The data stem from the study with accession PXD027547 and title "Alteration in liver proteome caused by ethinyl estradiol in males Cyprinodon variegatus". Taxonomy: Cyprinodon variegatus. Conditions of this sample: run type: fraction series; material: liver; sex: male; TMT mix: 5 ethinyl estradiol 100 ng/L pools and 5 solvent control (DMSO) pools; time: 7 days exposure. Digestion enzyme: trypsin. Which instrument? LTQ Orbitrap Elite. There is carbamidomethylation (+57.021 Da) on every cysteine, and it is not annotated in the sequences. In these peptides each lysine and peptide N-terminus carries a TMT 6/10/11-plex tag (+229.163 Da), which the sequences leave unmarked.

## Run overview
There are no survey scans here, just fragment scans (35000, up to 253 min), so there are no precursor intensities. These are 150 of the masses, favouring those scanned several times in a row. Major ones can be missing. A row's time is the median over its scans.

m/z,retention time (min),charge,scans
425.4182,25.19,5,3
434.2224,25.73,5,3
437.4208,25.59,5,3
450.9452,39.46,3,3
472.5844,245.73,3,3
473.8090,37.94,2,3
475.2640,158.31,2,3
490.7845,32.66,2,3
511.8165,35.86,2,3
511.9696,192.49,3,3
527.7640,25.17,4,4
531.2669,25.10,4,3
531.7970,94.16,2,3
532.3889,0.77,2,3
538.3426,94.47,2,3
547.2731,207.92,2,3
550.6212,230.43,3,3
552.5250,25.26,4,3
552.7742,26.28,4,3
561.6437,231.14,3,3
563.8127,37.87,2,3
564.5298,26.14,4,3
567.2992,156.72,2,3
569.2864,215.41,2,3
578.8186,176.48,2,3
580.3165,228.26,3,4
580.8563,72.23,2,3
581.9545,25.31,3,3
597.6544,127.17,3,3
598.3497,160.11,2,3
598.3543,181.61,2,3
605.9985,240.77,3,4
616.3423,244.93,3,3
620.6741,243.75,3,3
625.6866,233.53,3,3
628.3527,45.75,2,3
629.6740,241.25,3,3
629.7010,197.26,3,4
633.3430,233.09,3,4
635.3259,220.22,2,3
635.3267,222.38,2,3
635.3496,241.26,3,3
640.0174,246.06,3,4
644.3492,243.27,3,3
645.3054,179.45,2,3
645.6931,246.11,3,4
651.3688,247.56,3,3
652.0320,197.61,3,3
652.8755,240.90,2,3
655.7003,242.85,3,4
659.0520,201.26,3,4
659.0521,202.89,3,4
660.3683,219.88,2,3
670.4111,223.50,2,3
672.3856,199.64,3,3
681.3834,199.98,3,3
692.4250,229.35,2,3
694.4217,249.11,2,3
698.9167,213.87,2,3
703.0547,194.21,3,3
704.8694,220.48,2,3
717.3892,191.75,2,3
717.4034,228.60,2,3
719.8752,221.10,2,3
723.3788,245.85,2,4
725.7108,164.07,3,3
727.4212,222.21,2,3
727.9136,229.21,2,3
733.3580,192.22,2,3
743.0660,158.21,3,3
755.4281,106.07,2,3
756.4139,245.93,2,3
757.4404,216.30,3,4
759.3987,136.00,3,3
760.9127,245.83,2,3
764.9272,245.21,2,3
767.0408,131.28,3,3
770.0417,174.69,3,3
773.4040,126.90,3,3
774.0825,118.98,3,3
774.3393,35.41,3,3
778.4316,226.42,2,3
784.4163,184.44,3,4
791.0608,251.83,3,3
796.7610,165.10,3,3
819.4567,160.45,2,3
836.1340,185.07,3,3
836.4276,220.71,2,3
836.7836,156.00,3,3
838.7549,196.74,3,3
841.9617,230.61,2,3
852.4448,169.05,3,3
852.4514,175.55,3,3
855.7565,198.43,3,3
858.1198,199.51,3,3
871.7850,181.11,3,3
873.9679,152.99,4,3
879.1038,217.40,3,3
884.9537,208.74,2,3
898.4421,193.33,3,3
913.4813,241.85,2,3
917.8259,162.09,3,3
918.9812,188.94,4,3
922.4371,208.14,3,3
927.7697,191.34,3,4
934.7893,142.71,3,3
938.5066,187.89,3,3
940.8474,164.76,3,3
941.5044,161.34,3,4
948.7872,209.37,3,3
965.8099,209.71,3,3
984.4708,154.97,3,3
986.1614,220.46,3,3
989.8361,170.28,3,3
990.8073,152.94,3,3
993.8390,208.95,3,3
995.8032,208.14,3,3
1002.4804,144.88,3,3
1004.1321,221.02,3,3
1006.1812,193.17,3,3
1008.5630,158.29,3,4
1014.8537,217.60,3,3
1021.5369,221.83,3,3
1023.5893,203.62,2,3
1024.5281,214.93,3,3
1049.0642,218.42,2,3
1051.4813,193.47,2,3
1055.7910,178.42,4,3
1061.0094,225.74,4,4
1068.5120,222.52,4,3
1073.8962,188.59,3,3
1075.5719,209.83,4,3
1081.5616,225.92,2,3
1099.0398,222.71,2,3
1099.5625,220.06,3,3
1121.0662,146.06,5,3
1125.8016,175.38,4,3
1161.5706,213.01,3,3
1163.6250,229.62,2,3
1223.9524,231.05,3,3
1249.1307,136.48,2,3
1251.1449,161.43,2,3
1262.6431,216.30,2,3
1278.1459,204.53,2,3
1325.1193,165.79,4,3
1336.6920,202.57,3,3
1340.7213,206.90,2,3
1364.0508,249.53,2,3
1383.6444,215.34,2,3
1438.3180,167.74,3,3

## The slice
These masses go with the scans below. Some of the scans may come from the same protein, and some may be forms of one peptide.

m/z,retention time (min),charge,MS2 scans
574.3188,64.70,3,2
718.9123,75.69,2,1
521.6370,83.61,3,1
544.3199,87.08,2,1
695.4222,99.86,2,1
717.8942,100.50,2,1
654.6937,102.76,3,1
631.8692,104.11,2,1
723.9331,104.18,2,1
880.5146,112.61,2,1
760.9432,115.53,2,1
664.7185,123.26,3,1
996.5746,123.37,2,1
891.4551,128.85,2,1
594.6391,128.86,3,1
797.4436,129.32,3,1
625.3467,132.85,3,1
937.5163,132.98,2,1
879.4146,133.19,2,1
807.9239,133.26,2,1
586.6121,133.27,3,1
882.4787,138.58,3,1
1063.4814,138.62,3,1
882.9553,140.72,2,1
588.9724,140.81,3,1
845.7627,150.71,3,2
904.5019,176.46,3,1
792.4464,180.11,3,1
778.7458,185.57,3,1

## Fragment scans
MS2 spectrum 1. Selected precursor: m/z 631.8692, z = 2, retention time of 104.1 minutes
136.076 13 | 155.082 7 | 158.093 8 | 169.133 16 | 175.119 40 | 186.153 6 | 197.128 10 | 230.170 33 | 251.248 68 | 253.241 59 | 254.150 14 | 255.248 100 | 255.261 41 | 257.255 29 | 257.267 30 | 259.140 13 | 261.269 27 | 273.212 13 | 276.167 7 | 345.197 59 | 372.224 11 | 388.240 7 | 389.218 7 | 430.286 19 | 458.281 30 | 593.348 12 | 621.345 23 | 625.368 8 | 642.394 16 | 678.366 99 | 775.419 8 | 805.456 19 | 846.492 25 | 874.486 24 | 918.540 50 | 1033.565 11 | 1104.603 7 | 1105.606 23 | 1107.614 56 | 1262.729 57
Interpretation: DIYGPVLTR
Posterior probability: 0.99
Annotated peaks: b4 = 678.37 | b1 = 345.20 | p = 1262.73 | y8 = 918.54 | y1 = 175.12 | intact tag = 230.17 | b2 = 458.28 | a6 = 846.49 | b6 = 874.49 | b3 = 621.35 | a2 = 430.29 | y7 = 805.46 | y6 = 642.39 | internal PV-CO = 169.13 | internal GPV = 254.15 | y2-NH3 = 259.14 | Y immonium = 136.08 | a3 = 593.35 | y3-NH3 = 372.22 | internal PV = 197.13 | b5 = 775.42 | y1-NH3 = 158.09 | y6-NH3 = 625.37 | y2 = 276.17 | internal GP = 155.08

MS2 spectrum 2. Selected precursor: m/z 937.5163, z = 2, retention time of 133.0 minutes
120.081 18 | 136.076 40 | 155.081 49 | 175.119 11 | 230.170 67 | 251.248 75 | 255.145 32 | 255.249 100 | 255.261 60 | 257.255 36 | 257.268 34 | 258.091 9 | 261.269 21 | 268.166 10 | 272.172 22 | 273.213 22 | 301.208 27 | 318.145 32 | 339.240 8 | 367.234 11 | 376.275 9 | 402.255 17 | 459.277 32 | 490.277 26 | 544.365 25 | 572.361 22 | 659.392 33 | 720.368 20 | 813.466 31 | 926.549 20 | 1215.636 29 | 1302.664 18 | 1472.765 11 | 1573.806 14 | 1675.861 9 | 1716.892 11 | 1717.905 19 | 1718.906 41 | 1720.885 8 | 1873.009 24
Interpretation: ATGISPGLVETEFAPR
Posterior probability: 0.99
Annotated peaks: intact tag = 230.17 | b5 = 659.39 | b3 = 459.28 | y2-NH3 = 255.15 | b7 = 813.47 | y11 = 1215.64 | b1 = 301.21 | y4 = 490.28 | a4 = 544.37 | a1 = 273.21 | b4 = 572.36 | y2 = 272.17 | b8 = 926.55 | y6 = 720.37 | y12 = 1302.66 | F immonium = 120.08 | b2 = 402.26 | y14 = 1472.77 | y1 = 175.12 | internal PGLV = 367.23 | internal PGL = 268.17

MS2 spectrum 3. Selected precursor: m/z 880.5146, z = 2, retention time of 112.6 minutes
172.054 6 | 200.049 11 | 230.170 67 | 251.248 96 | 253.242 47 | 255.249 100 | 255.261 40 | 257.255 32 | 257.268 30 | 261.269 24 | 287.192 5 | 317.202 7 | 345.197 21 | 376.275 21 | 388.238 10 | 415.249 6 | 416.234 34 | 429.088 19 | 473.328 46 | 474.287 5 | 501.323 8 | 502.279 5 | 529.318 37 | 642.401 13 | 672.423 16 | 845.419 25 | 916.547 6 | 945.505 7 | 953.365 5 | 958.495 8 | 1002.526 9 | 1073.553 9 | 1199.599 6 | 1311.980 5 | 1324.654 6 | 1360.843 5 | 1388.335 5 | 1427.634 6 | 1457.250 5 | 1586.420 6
Interpretation: DAIITSN(deam)GALTPK
Posterior probability: 0.90
Annotated peaks: intact tag = 230.17 | y2 = 473.33 | b3 = 529.32 | b2 = 416.23 | y1 = 376.28 | b1 = 345.20 | b4 = 642.40 | a2 = 388.24 | b8 = 1002.53 | a3 = 501.32 | b7 = 945.51 | a1 = 317.20

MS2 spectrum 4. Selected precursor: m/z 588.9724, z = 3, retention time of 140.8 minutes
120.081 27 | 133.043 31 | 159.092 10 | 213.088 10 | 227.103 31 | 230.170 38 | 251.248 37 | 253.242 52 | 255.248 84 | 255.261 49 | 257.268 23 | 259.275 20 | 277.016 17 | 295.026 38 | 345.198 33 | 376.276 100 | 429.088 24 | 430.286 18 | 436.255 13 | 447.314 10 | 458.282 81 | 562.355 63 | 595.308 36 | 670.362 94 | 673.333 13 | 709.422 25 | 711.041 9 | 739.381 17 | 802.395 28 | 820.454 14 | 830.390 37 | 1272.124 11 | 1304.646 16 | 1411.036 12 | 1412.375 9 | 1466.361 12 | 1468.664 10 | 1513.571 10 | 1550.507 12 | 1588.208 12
Interpretation: DLPDCPEFWK
Posterior probability: 0.99
Annotated peaks: y1 = 376.28 | b4 = 670.36 | b2 = 458.28 | y2 = 562.36 | intact tag = 230.17 | b5 = 830.39 | b1 = 345.20 | C(cam) immonium = 133.04 | internal PE = 227.10 | a5 = 802.40 | F immonium = 120.08 | y3 = 709.42 | a2 = 430.29 | y4-H2O = 820.45 | W immonium = 159.09 | internal PD = 213.09

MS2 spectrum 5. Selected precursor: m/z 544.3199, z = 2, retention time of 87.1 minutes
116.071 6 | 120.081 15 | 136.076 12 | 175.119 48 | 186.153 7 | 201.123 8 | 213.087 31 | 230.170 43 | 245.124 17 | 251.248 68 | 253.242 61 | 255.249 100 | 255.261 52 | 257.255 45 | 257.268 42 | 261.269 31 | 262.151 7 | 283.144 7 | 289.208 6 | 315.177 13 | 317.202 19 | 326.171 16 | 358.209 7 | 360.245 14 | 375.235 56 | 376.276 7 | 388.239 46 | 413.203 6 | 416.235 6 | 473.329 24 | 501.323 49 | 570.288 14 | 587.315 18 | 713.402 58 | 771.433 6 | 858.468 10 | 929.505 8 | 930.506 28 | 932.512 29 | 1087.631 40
Interpretation: SALPDLSR
Posterior probability: 0.99
Annotated peaks: b5 = 713.40 | y3 = 375.24 | b3 = 501.32 | y1 = 175.12 | b2 = 388.24 | intact tag = 230.17 | p = 1087.63 | a3 = 473.33 | b1 = 317.20 | y5 = 587.32 | y2-NH3 = 245.12 | internal LPD = 326.17 | y5-NH3 = 570.29 | a2 = 360.25 | y3-NH3 = 358.21 | y2 = 262.15 | internal PDLS = 413.20 | y7 = 771.43 | a1 = 289.21

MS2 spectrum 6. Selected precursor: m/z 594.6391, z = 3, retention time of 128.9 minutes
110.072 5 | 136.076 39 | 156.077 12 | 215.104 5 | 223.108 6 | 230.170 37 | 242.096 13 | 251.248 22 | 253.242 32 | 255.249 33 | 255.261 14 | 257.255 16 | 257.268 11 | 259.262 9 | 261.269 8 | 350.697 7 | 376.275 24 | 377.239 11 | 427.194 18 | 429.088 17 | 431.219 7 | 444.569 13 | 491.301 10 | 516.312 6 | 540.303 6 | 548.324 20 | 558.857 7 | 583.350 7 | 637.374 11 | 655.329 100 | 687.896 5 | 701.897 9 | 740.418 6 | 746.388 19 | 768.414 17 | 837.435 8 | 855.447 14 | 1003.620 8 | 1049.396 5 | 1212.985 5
Interpretation: FYDLSYDTGDK
Posterior probability: 0.99
Annotated peaks: b3 = 655.33 | Y immonium = 136.08 | intact tag = 230.17 | y1 = 376.28 | y3 = 548.32 | y5-H2O = 746.39 | b4 = 768.41 | b5 = 855.45 | b1 = 377.24 | y2 = 491.30 | b5-H2O = 837.44 | b2 = 540.30 | a4 = 740.42

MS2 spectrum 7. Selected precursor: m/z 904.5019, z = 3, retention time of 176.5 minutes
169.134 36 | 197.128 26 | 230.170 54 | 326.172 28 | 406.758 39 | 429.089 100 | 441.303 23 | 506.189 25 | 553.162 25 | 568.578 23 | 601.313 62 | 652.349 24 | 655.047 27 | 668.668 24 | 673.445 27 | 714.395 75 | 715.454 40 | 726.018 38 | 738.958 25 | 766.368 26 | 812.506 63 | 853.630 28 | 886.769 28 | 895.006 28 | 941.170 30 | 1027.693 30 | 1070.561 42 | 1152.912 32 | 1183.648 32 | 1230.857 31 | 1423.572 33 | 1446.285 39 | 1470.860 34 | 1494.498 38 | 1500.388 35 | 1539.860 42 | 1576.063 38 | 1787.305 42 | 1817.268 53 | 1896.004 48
Interpretation: GAQDIINELPVEYVEPPELK
Posterior probability: 0.90
Annotated peaks: b5 = 714.40 | y5 = 812.51 | b4 = 601.31 | intact tag = 230.17 | b8 = 1070.56 | y4 = 715.45 | y5++ = 406.76 | b9 = 1183.65 | internal PVE = 326.17

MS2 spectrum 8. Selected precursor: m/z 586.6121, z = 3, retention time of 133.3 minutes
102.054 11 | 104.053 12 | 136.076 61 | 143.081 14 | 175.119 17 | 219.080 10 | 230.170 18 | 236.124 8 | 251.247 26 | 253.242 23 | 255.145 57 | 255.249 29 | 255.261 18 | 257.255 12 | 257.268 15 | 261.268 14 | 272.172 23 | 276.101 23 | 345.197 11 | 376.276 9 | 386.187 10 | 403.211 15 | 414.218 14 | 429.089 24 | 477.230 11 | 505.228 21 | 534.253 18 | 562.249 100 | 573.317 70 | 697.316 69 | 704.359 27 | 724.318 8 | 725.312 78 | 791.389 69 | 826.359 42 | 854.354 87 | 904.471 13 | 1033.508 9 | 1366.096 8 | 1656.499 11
Interpretation: DCGYEISMGLMPR
Posterior probability: 0.99
Annotated peaks: b3 = 562.25 | b5 = 854.35 | b4 = 725.31 | y5 = 573.32 | y7 = 791.39 | a4 = 697.32 | Y immonium = 136.08 | y2-NH3 = 255.15 | a5 = 826.36 | y6 = 704.36 | y2 = 272.17 | internal SMG = 276.10 | b2 = 505.23 | intact tag = 230.17 | a3 = 534.25 | y1 = 175.12 | y3 = 403.21 | y8 = 904.47 | M immonium = 104.05 | E immonium = 102.05 | a2 = 477.23 | b1 = 345.20 | y3-NH3 = 386.19 | internal SM = 219.08 | y9 = 1033.51

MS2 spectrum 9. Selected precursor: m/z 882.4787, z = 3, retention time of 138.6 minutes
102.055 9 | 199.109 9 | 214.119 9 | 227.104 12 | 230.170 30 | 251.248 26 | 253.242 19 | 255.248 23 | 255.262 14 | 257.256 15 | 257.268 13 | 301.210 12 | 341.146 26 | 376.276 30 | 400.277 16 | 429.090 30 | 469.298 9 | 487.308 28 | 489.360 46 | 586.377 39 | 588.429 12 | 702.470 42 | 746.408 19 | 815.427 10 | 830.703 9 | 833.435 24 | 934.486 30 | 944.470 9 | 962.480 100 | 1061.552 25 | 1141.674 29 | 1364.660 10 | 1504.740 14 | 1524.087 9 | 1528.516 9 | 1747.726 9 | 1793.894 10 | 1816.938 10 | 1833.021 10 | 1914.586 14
Interpretation: AVSVCSEVLQSDPENVNVLK
Posterior probability: 0.99
Annotated peaks: b7 = 962.48 | y2 = 489.36 | y4 = 702.47 | b4 = 586.38 | intact tag = 230.17 | a7 = 934.49 | y1 = 376.28 | y8 = 1141.67 | b3 = 487.31 | internal PEN = 341.15 | b8 = 1061.55 | b6 = 833.44 | b5 = 746.41 | b2 = 400.28 | b12 = 1504.74 | y3 = 588.43 | internal PE = 227.10 | b1 = 301.21 | b6-H2O = 815.43 | b7-H2O = 944.47 | internal PE-CO = 199.11 | internal NV = 214.12 | E immonium = 102.06 | b3-H2O = 469.30

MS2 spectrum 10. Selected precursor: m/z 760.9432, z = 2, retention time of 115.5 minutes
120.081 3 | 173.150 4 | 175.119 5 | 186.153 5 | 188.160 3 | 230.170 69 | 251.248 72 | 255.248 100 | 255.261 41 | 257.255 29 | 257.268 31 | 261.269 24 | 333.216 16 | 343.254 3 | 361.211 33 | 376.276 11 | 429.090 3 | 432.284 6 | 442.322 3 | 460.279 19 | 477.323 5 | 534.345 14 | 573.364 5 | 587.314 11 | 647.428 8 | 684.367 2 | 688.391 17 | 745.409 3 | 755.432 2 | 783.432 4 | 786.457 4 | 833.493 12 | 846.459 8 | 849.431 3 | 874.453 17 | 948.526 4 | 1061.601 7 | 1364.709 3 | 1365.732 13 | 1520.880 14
Interpretation: MVLDGEIGTK
Posterior probability: 0.99
Annotated peaks: intact tag = 230.17 | b1 = 361.21 | b2 = 460.28 | b6 = 874.45 | b4 = 688.39 | a1 = 333.22 | p = 1520.88 | y3 = 534.35 | y6 = 833.49 | y1 = 376.28 | a6 = 846.46 | y4 = 647.43 | y8 = 1061.60 | a2 = 432.28 | b3 = 573.36 | y2 = 477.32 | y7 = 948.53 | b5 = 745.41

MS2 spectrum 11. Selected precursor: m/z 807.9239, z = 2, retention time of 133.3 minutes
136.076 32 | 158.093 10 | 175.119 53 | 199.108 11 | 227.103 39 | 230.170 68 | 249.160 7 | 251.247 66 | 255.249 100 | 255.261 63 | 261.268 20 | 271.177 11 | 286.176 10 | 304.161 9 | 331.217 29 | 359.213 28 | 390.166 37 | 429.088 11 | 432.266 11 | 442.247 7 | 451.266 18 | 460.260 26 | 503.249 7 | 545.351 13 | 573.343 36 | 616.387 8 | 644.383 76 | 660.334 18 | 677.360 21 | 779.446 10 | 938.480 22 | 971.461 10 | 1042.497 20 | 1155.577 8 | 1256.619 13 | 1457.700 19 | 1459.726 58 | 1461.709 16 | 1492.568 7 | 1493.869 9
Interpretation: ETLAYMPEYLR
Posterior probability: 0.99
Annotated peaks: b4 = 644.38 | intact tag = 230.17 | y1 = 175.12 | internal PE = 227.10 | internal PEY = 390.17 | b3 = 573.34 | Y immonium = 136.08 | a1 = 331.22 | b1 = 359.21 | b2 = 460.26 | b6 = 938.48 | y5 = 677.36 | y8 = 1042.50 | y5-NH3 = 660.33 | y3 = 451.27 | y10 = 1256.62 | a3 = 545.35 | internal PE-CO = 199.11 | y2-NH3 = 271.18 | a2 = 432.27 | y7 = 971.46 | y1-NH3 = 158.09 | internal TLA = 286.18 | a4 = 616.39 | y9 = 1155.58 | internal PEYL = 503.25 | b2-H2O = 442.25

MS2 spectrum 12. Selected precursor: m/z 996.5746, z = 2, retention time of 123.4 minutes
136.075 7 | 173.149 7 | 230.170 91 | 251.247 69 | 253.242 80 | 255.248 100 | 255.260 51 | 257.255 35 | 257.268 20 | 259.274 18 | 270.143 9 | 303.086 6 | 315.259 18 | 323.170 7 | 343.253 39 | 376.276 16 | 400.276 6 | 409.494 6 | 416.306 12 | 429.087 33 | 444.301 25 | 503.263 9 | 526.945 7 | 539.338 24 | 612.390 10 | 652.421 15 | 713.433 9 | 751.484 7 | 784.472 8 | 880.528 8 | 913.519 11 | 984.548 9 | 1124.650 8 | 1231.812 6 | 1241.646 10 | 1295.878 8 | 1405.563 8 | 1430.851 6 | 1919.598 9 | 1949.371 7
Interpretation: LTPATAEAQEVIYK
Posterior probability: 0.99
Annotated peaks: intact tag = 230.17 | b1 = 343.25 | b2 = 444.30 | y2 = 539.34 | a1 = 315.26 | y1 = 376.28 | y3 = 652.42 | a2 = 416.31 | b7 = 913.52 | b10 = 1241.65 | b4 = 612.39 | b8 = 984.55 | internal TPA = 270.14 | b5 = 713.43 | b6 = 784.47 | y5 = 880.53 | y4 = 751.48 | Y immonium = 136.08

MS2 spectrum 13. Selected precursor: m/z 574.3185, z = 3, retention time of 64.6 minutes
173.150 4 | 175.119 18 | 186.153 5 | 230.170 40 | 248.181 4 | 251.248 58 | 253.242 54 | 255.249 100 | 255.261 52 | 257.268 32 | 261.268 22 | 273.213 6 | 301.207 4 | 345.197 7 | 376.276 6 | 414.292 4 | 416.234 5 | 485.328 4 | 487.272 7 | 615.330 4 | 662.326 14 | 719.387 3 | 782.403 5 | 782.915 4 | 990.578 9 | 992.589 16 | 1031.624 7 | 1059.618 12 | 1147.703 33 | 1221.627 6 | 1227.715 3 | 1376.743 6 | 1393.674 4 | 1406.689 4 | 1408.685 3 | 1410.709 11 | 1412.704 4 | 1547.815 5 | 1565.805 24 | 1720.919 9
Interpretation: DAAQSKPAFGDR
Posterior probability: 0.90
Annotated peaks: intact tag = 230.17 | y1 = 175.12 | y6 = 662.33 | b6 = 1059.62 | a6 = 1031.62 | b1 = 345.20 | b3 = 487.27 | y11 = 1376.74 | b2 = 416.23 | b4 = 615.33 | b8 = 1227.72

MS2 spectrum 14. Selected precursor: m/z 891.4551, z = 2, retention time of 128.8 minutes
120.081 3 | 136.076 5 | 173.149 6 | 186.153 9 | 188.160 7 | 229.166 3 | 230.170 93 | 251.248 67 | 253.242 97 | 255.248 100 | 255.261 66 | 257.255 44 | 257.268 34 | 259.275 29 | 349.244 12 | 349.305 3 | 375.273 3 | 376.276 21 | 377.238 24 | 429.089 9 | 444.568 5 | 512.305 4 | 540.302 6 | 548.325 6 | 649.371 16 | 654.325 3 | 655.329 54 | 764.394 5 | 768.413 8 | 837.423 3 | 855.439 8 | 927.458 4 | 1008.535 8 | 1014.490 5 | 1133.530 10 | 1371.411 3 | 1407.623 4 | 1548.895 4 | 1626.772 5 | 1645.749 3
The same neutral mass as scan 6, at another charge and at about the same time. Shared peaks include scan 6's b1, b2, b3, b4, b5, y1 and y3.
Interpretation: FYDLSYDTGDK
Posterior probability: 0.99
Annotated peaks: intact tag = 230.17 | b3 = 655.33 | b1 = 377.24 | y1 = 376.28 | y4 = 649.37 | a1 = 349.24 | b7 = 1133.53 | b5 = 855.44 | b4 = 768.41 | y3 = 548.33 | b2 = 540.30 | y7 = 1014.49 | y5 = 764.39 | Y immonium = 136.08 | y6 = 927.46 | a2 = 512.31 | F immonium = 120.08

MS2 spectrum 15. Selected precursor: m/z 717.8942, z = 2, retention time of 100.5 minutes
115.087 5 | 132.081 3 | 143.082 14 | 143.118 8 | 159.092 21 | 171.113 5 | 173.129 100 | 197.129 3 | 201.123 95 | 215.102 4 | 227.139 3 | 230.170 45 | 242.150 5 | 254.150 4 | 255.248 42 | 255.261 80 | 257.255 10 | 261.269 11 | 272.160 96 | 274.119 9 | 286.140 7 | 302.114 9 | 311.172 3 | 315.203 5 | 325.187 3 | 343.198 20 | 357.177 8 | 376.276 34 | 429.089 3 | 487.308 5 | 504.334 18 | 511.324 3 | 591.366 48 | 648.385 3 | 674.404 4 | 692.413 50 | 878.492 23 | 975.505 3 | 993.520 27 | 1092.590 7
Interpretation: not identified

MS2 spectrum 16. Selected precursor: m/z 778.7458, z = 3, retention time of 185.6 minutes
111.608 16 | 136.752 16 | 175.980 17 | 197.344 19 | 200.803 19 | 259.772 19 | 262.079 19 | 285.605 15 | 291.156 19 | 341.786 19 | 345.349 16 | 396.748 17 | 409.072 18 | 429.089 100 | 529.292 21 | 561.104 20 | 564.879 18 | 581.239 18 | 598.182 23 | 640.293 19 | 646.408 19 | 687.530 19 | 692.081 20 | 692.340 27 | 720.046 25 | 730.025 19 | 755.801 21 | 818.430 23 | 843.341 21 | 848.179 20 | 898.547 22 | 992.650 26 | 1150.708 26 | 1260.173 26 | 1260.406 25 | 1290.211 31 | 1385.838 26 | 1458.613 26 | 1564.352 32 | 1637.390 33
Interpretation: DSPYNFNIPPITTLEDIR
Posterior probability: 0.25
Next best: anything else (0.75)
Annotated peaks: b4 = 692.34 | b3 = 529.29

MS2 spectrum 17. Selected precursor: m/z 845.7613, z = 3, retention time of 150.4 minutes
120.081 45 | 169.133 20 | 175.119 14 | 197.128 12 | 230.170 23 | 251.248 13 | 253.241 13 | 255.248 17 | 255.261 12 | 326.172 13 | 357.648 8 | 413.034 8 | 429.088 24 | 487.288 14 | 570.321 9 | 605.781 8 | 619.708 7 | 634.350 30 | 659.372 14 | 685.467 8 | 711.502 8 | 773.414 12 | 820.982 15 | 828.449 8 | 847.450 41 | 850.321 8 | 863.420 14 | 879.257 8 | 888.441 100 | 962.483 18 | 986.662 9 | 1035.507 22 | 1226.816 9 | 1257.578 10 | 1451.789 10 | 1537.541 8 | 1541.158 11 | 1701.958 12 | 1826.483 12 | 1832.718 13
Interpretation: WATANDFPVENVVNDGSTTLR
Posterior probability: 0.90
Annotated peaks: b6 = 888.44 | F immonium = 120.08 | y6 = 634.35 | intact tag = 230.17 | b7 = 1035.51 | internal PV-CO = 169.13 | y9 = 962.48 | b2 = 487.29 | y8 = 863.42 | y1 = 175.12 | b4 = 659.37 | internal PVE = 326.17 | internal PV = 197.13 | b5 = 773.41 | b3-H2O = 570.32

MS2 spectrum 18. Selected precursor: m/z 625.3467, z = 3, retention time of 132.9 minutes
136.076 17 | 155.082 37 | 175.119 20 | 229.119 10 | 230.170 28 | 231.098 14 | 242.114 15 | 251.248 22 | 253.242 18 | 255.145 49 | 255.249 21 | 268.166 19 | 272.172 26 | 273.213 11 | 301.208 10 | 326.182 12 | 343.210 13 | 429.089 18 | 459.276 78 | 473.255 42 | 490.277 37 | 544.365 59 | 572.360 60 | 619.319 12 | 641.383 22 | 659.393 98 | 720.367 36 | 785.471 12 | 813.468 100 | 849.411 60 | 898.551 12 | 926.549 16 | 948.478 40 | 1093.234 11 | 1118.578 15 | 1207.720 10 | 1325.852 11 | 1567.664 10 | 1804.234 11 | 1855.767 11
The same neutral mass as scan 2, in a different charge state and at about the same time. The peaks in common include scan 2's b4, b5, b7, b8, y1, y2, y4 and y6.
Interpretation: ATGISPGLVETEFAPR
Posterior probability: 0.99
Annotated peaks: b7 = 813.47 | b5 = 659.39 | b3 = 459.28 | b4 = 572.36 | y7 = 849.41 | a4 = 544.37 | y2-NH3 = 255.15 | y4-NH3 = 473.26 | y8 = 948.48 | internal PG = 155.08 | y4 = 490.28 | y6 = 720.37 | intact tag = 230.17 | y2 = 272.17 | b5-H2O = 641.38 | y1 = 175.12 | internal PGL = 268.17 | b8 = 926.55 | internal SPG = 242.11 | y10 = 1118.58 | internal ET = 231.10 | y3 = 343.21 | a8 = 898.55 | y5 = 619.32 | y3-NH3 = 326.18 | a7 = 785.47 | a1 = 273.21 | b1 = 301.21 | internal VE = 229.12

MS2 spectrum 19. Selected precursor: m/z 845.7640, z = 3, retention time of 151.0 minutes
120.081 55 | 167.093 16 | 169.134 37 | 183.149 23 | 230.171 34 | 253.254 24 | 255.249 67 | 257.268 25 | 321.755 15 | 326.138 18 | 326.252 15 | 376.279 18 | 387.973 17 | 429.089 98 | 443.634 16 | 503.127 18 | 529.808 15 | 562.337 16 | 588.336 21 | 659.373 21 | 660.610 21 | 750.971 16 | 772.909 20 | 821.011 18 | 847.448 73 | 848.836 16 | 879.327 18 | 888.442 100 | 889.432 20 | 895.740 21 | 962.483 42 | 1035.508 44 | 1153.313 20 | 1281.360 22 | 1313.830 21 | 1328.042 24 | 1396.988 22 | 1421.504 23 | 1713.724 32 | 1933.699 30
Same precursor as scan 17. Recurring here: scan 17's b4, b6, b7 and y9.
Interpretation: WATANDFPVENVVNDGSTTLR
Posterior probability: 0.90
Annotated peaks: b6 = 888.44 | F immonium = 120.08 | b7 = 1035.51 | y9 = 962.48 | intact tag = 230.17 | b4 = 659.37 | b3 = 588.34

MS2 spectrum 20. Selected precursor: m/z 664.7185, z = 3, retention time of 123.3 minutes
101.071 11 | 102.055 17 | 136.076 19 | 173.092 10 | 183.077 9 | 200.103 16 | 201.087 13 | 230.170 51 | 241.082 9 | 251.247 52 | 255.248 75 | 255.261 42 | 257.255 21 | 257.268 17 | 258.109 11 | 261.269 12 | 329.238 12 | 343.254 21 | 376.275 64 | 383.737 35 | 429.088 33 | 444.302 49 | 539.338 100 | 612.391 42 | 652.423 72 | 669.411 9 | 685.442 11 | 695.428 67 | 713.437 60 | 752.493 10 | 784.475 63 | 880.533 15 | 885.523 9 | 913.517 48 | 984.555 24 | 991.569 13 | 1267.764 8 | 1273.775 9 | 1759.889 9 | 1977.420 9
Same neutral mass as scan 12, in a different charge state and at about the same time. The peaks in common include that scan's b5, b6, b7, b8, y1, y2, y3 and y5.
Interpretation: LTPATAEAQEVIYK
Posterior probability: 0.99
Annotated peaks: y2 = 539.34 | y3 = 652.42 | b5-H2O = 695.43 | y1 = 376.28 | b6 = 784.48 | b5 = 713.44 | intact tag = 230.17 | b2 = 444.30 | b7 = 913.52 | b4 = 612.39 | b8 = 984.56 | b1 = 343.25 | Y immonium = 136.08 | E immonium = 102.06 | internal AQ = 200.10 | y5 = 880.53 | internal AE = 201.09 | y6-NH3 = 991.57 | Q immonium = 101.07 | a5 = 685.44 | internal QE = 258.11 | internal AT = 173.09 | a7 = 885.52 | internal AE-H2O = 183.08

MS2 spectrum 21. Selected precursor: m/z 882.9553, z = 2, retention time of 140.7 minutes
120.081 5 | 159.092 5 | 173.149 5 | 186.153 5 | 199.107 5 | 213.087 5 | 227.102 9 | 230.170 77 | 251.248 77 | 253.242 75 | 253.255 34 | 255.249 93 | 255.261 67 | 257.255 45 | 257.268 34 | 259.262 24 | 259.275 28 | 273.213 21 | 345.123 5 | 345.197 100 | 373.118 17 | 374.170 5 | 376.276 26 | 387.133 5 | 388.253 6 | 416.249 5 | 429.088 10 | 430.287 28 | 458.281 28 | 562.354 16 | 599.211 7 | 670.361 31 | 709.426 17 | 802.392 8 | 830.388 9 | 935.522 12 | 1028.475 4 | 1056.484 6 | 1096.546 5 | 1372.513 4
Same neutral mass as scan 4, at another charge and at about the same time. Shared peaks include scan 4's b1, b2, b4, b5, y1, y2 and y3.
Interpretation: DLPDCPEFWK
Posterior probability: 0.99
Annotated peaks: b1 = 345.20 | intact tag = 230.17 | b4 = 670.36 | a2 = 430.29 | b2 = 458.28 | y1 = 376.28 | y3 = 709.43 | internal PDC = 373.12 | y2 = 562.35 | y5 = 935.52 | b5 = 830.39 | a5 = 802.39 | internal PDCPE = 599.21 | b7 = 1056.48 | F immonium = 120.08 | W immonium = 159.09 | internal PEF = 374.17 | internal CPE = 387.13

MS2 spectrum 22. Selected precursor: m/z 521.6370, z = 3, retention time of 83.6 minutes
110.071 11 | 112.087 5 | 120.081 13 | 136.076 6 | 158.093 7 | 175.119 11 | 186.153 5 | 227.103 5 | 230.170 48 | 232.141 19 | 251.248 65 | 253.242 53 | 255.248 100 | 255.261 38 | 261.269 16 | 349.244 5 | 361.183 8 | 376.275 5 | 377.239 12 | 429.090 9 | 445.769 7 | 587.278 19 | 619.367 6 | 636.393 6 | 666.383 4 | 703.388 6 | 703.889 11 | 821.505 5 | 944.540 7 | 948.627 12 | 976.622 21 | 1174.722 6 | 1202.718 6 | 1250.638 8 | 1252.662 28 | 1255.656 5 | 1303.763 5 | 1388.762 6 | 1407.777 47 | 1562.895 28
Interpretation: FLEKPEEGR
Posterior probability: 0.99
Annotated peaks: intact tag = 230.17 | p = 1562.90 | b4 = 976.62 | y5 = 587.28 | y2 = 232.14 | F immonium = 120.08 | b1 = 377.24 | a4 = 948.63 | y1 = 175.12 | y3 = 361.18 | y6 = 944.54 | y1-NH3 = 158.09 | b3 = 619.37 | b6 = 1202.72 | a6 = 1174.72 | a1 = 349.24 | R-NH3 immonium = 112.09 | b7++ = 666.38

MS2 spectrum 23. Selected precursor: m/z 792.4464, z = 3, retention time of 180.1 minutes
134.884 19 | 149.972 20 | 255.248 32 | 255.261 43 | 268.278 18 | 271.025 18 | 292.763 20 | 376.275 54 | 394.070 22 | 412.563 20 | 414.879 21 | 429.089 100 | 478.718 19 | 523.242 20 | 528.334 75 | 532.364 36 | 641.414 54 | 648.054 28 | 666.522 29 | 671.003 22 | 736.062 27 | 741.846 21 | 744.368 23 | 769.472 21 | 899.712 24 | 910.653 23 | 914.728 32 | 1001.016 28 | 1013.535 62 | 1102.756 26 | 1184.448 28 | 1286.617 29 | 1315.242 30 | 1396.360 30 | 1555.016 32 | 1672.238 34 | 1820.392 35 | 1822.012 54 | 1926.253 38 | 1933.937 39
Interpretation: AGAVIQEDISEASMIVGVK
Posterior probability: 0.90
Annotated peaks: b4 = 528.33 | b8 = 1013.54 | y1 = 376.28 | b5 = 641.41 | y3 = 532.36 | b6 = 769.47

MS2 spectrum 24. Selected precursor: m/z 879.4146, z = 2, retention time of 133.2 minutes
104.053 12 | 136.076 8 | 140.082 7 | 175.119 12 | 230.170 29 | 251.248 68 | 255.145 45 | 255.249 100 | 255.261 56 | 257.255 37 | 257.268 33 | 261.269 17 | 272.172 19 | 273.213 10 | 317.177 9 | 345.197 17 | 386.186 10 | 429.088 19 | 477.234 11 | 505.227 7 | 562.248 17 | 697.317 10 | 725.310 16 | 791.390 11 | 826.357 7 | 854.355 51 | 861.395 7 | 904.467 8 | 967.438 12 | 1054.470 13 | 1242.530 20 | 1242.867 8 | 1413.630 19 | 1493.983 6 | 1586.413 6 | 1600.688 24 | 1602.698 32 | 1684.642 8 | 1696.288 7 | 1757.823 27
Same neutral mass as scan 8, in a different charge state and at about the same time. The peaks in common include that scan's b2, b3, b4, b5, y1, y2, y7 and y8.
Interpretation: DCGYEISMGLMPR
Posterior probability: 0.99
Annotated peaks: b5 = 854.36 | y2-NH3 = 255.15 | intact tag = 230.17 | p = 1757.82 | b9 = 1242.53 | y12 = 1413.63 | y2 = 272.17 | b1 = 345.20 | b3 = 562.25 | b4 = 725.31 | b7 = 1054.47 | M immonium = 104.05 | y1 = 175.12 | b6 = 967.44 | a2 = 477.23 | y7 = 791.39 | a4 = 697.32 | y3-NH3 = 386.19 | y8 = 904.47 | Y immonium = 136.08 | a5 = 826.36 | b2 = 505.23

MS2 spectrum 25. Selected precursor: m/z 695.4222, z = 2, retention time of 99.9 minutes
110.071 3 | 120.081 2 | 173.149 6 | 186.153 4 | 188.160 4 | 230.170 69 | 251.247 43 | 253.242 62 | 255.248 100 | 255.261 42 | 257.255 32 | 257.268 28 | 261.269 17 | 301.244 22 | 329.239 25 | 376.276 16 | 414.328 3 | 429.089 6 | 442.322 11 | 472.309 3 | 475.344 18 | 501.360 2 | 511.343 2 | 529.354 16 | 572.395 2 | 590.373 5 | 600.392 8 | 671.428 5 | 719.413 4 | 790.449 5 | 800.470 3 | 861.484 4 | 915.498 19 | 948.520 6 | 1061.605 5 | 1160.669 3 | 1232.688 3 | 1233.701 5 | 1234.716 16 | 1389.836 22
Interpretation: VLSAAEDVK
Posterior probability: 0.99
Annotated peaks: intact tag = 230.17 | b1 = 329.24 | a1 = 301.24 | p = 1389.84 | b7 = 915.50 | y2 = 475.34 | b3 = 529.35 | y1 = 376.28 | b2 = 442.32 | b4 = 600.39 | y7 = 948.52 | y8 = 1061.61 | b5 = 671.43 | y5 = 790.45 | y3 = 590.37 | y6 = 861.48 | y4 = 719.41 | b6 = 800.47 | a2 = 414.33 | a3 = 501.36 | b3-H2O = 511.34 | a4 = 572.40

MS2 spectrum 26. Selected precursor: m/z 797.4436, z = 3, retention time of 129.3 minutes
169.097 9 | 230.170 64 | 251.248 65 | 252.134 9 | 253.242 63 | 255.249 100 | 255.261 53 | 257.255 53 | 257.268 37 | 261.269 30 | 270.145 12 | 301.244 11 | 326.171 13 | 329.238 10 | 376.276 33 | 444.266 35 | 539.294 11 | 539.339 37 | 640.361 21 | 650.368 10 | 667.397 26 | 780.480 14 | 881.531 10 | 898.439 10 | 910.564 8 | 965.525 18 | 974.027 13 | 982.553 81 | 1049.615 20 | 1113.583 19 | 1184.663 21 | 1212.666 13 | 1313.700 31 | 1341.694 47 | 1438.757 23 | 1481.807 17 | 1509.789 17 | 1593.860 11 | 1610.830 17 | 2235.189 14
Interpretation: VN(deam)GRPLDMVEPATLQYK
Posterior probability: 0.99
Annotated peaks: b7 = 982.55 | intact tag = 230.17 | b10 = 1341.69 | y2 = 539.34 | b2 = 444.27 | y1 = 376.28 | a10 = 1313.70 | y3 = 667.40 | b11 = 1438.76 | b4-NH3 = 640.36 | a9 = 1184.66 | y7 = 1049.62 | b8 = 1113.58 | b7-NH3 = 965.53 | b13 = 1610.83 | b12 = 1509.79 | y4 = 780.48 | b9 = 1212.67 | internal PLD = 326.17 | y15++ = 974.03 | internal PAT = 270.15 | a1 = 301.24 | y5 = 881.53 | b1 = 329.24 | y3-NH3 = 650.37 | internal PA = 169.10 | internal PAT-H2O = 252.13

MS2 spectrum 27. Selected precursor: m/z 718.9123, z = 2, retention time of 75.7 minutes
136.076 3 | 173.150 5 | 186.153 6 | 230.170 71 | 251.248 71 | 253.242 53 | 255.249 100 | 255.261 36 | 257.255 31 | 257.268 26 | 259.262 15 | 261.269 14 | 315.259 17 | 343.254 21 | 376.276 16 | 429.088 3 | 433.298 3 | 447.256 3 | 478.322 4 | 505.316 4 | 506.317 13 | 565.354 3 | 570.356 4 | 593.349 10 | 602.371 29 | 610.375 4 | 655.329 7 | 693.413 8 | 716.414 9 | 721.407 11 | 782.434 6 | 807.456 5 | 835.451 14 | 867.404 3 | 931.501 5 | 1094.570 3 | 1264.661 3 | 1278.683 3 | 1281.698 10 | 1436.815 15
Interpretation: LYSQNPEK
Posterior probability: 0.99
Annotated peaks: intact tag = 230.17 | y3 = 602.37 | b1 = 343.25 | a1 = 315.26 | y1 = 376.28 | p = 1436.82 | b5 = 835.45 | b2 = 506.32 | b4 = 721.41 | b3 = 593.35 | y4 = 716.41 | a4 = 693.41 | y6 = 931.50 | a5 = 807.46 | a2 = 478.32 | y2 = 505.32 | a3 = 565.35 | y7 = 1094.57 | Y immonium = 136.08

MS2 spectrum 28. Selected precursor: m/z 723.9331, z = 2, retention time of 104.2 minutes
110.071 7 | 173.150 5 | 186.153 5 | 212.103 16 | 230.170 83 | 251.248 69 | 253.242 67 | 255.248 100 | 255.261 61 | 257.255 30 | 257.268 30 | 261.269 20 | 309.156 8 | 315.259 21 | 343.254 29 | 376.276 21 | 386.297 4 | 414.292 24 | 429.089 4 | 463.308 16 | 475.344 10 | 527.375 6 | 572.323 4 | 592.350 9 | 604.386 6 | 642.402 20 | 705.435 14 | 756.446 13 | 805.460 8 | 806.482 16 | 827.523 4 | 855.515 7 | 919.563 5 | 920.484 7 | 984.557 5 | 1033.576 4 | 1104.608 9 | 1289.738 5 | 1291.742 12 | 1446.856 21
Interpretation: LALDNVESK
Posterior probability: 0.99
Annotated peaks: intact tag = 230.17 | b1 = 343.25 | b2 = 414.29 | y1 = 376.28 | p = 1446.86 | a1 = 315.26 | b4 = 642.40 | y2 = 463.31 | b5 = 756.45 | y8 = 1104.61 | y3 = 592.35 | y5 = 805.46 | y6 = 920.48 | b6 = 855.52 | b3 = 527.38 | b7 = 984.56 | y7 = 1033.58 | a6 = 827.52 | a2 = 386.30

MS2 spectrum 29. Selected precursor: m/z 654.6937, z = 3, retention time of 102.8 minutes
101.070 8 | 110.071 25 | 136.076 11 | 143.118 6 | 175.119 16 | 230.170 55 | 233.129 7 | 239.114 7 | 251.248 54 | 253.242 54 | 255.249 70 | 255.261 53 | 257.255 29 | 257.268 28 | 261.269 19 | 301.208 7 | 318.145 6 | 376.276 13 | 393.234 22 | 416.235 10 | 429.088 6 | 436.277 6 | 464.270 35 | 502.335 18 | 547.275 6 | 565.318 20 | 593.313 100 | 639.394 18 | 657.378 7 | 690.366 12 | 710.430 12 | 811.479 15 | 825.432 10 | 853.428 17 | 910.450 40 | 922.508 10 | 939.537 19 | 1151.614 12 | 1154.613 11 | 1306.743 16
Interpretation: YAEPYGIQTAHTLIR
Posterior probability: 0.99
Annotated peaks: b3 = 593.31 | intact tag = 230.17 | b6 = 910.45 | b2 = 464.27 | H immonium = 110.07 | b1 = 393.23 | a3 = 565.32 | y8 = 939.54 | y4 = 502.34 | y5 = 639.39 | b5 = 853.43 | y1 = 175.12 | y7 = 811.48 | b4 = 690.37 | y6 = 710.43 | Y immonium = 136.08 | y8-NH3 = 922.51 | a5 = 825.43 | Q immonium = 101.07 | internal HT = 239.11 | a2 = 436.28 | internal PYG = 318.15

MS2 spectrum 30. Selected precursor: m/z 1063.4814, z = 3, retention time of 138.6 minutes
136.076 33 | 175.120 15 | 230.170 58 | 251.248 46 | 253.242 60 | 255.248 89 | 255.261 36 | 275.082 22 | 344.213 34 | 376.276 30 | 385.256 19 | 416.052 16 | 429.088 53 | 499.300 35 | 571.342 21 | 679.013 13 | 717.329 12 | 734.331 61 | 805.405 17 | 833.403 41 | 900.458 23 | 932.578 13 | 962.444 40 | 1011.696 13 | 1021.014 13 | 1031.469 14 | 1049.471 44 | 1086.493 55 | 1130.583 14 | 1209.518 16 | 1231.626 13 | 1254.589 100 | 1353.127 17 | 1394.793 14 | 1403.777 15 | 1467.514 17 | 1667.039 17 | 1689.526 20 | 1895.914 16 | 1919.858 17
Interpretation: ADGCTVESYTSFCGGLPAPQCSDNPLR
Posterior probability: 0.90
Annotated peaks: y11 = 1254.59 | b5 = 734.33 | intact tag = 230.17 | y9 = 1086.49 | b8 = 1049.47 | b6 = 833.40 | b7 = 962.44 | y4 = 499.30 | Y immonium = 136.08 | internal CGG = 275.08 | y3 = 385.26 | a6 = 805.41 | y1 = 175.12 | b8-H2O = 1031.47

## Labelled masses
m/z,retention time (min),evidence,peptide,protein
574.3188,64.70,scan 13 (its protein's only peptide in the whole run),DAAQSKPAFGDR,Delta-aminolevulinic acid dehydratase (A0A3Q2CRZ6) (rests on one peptide)
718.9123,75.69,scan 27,LYSQNPEK,Dehydrogenase/reductase SDR family member 11 (A0A3Q2EE03)
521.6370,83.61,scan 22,FLEKPEEGR,Glucuronokinase with putative uridyl pyrophosphorylase (A0A3Q2CA97)
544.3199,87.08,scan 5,SALPDLSR,DnaJ homolog subfamily C member 3 (A0A3Q2DER9)
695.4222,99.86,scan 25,VLSAAEDVK,Peptidyl-prolyl cis-trans isomerase D (A0A3Q2FHT8)
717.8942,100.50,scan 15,no label,-
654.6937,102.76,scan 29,YAEPYGIQTAHTLIR,"Alpha-aminoadipic semialdehyde synthase, mitochondrial (A0A3Q2FFP1)"
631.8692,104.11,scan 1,DIYGPVLTR,"Alpha-aminoadipic semialdehyde synthase, mitochondrial (A0A3Q2FFP1)"
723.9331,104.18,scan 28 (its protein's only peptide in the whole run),LALDNVESK,Rapunzel 4 (A0A3Q2CU70) (rests on one peptide)
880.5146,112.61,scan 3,DAIITSN(deam)GALTPK,"Alpha-aminoadipic semialdehyde synthase, mitochondrial (A0A3Q2FFP1)"
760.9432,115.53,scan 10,MVLDGEIGTK,"Alpha-aminoadipic semialdehyde synthase, mitochondrial (A0A3Q2FFP1)"
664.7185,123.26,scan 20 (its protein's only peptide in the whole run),LTPATAEAQEVIYK,Ethanolamine-phosphate phospho-lyase (A0A3Q2GM32) (rests on one peptide)
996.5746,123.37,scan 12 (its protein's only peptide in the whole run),LTPATAEAQEVIYK,Ethanolamine-phosphate phospho-lyase (A0A3Q2GM32) (rests on one peptide)
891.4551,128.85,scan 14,FYDLSYDTGDK,Glutamate decarboxylase like 1 (A0A3Q2D713)
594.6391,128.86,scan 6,FYDLSYDTGDK,Glutamate decarboxylase like 1 (A0A3Q2D713)
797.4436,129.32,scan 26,VN(deam)GRPLDMVEPATLQYK,Small ribosomal subunit protein uS9 (A0A3Q2EBC2)
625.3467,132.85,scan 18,ATGISPGLVETEFAPR,Dehydrogenase/reductase SDR family member 11 (A0A3Q2EE03)
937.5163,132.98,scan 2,ATGISPGLVETEFAPR,Dehydrogenase/reductase SDR family member 11 (A0A3Q2EE03)
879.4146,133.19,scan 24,DCGYEISMGLMPR,"Alpha-aminoadipic semialdehyde synthase, mitochondrial (A0A3Q2FFP1)"
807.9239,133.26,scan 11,ETLAYMPEYLR,Glucuronokinase with putative uridyl pyrophosphorylase (A0A3Q2CA97)
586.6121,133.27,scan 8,DCGYEISMGLMPR,"Alpha-aminoadipic semialdehyde synthase, mitochondrial (A0A3Q2FFP1)"
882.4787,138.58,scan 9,AVSVCSEVLQSDPENVNVLK,DnaJ homolog subfamily C member 3 (A0A3Q2DER9)
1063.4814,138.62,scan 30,ADGCTVESYTSFCGGLPAPQCSDNPLR,"Alpha-aminoadipic semialdehyde synthase, mitochondrial (A0A3Q2FFP1)"
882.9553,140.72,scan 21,DLPDCPEFWK,Glutamate decarboxylase like 1 (A0A3Q2D713)
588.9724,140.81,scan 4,DLPDCPEFWK,Glutamate decarboxylase like 1 (A0A3Q2D713)
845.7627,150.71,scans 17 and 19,WATANDFPVENVVNDGSTTLR,Glucuronokinase with putative uridyl pyrophosphorylase (A0A3Q2CA97)
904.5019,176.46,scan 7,GAQDIINELPVEYVEPPELK,"Alpha-aminoadipic semialdehyde synthase, mitochondrial (A0A3Q2FFP1)"
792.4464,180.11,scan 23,AGAVIQEDISEASMIVGVK,"Alpha-aminoadipic semialdehyde synthase, mitochondrial (A0A3Q2FFP1)"
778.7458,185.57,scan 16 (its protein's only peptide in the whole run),DSPYNFNIPPITTLEDIR (only a guess),"Zinc finger homeobox protein 3 (A0A3Q2CCP3), if the peptide is right (rests on one peptide)"

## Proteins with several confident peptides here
- Scans 1, 3, 7, 8, 10, 23, 24, 29 and 30: 8 peptides of Alpha-aminoadipic semialdehyde synthase, mitochondrial (A0A3Q2FFP1). These scans cover residues 25-43, 150-162, 180-199, 396-408, 572-598, 659-673, 835-844 and 853-861 of its 877 residues.
- Scans 2, 18 and 27: 2 peptides of Dehydrogenase/reductase SDR family member 11 (A0A3Q2EE03). These scans cover residues 188-211 of its 255 residues.
- Scans 4, 6, 14 and 21: 2 peptides of Glutamate decarboxylase like 1 (A0A3Q2D713). These scans cover residues 351-361 and 432-441 of its 502 residues.
- Scans 5 and 9: 2 peptides of DnaJ homolog subfamily C member 3 (A0A3Q2DER9). These scans cover residues 49-56 and 285-304 of its 462 residues.
- Scans 11, 17, 19 and 22: 3 peptides of Glucuronokinase with putative uridyl pyrophosphorylase (A0A3Q2CA97). These scans cover residues 56-76, 156-164 and 180-190 of its 536 residues.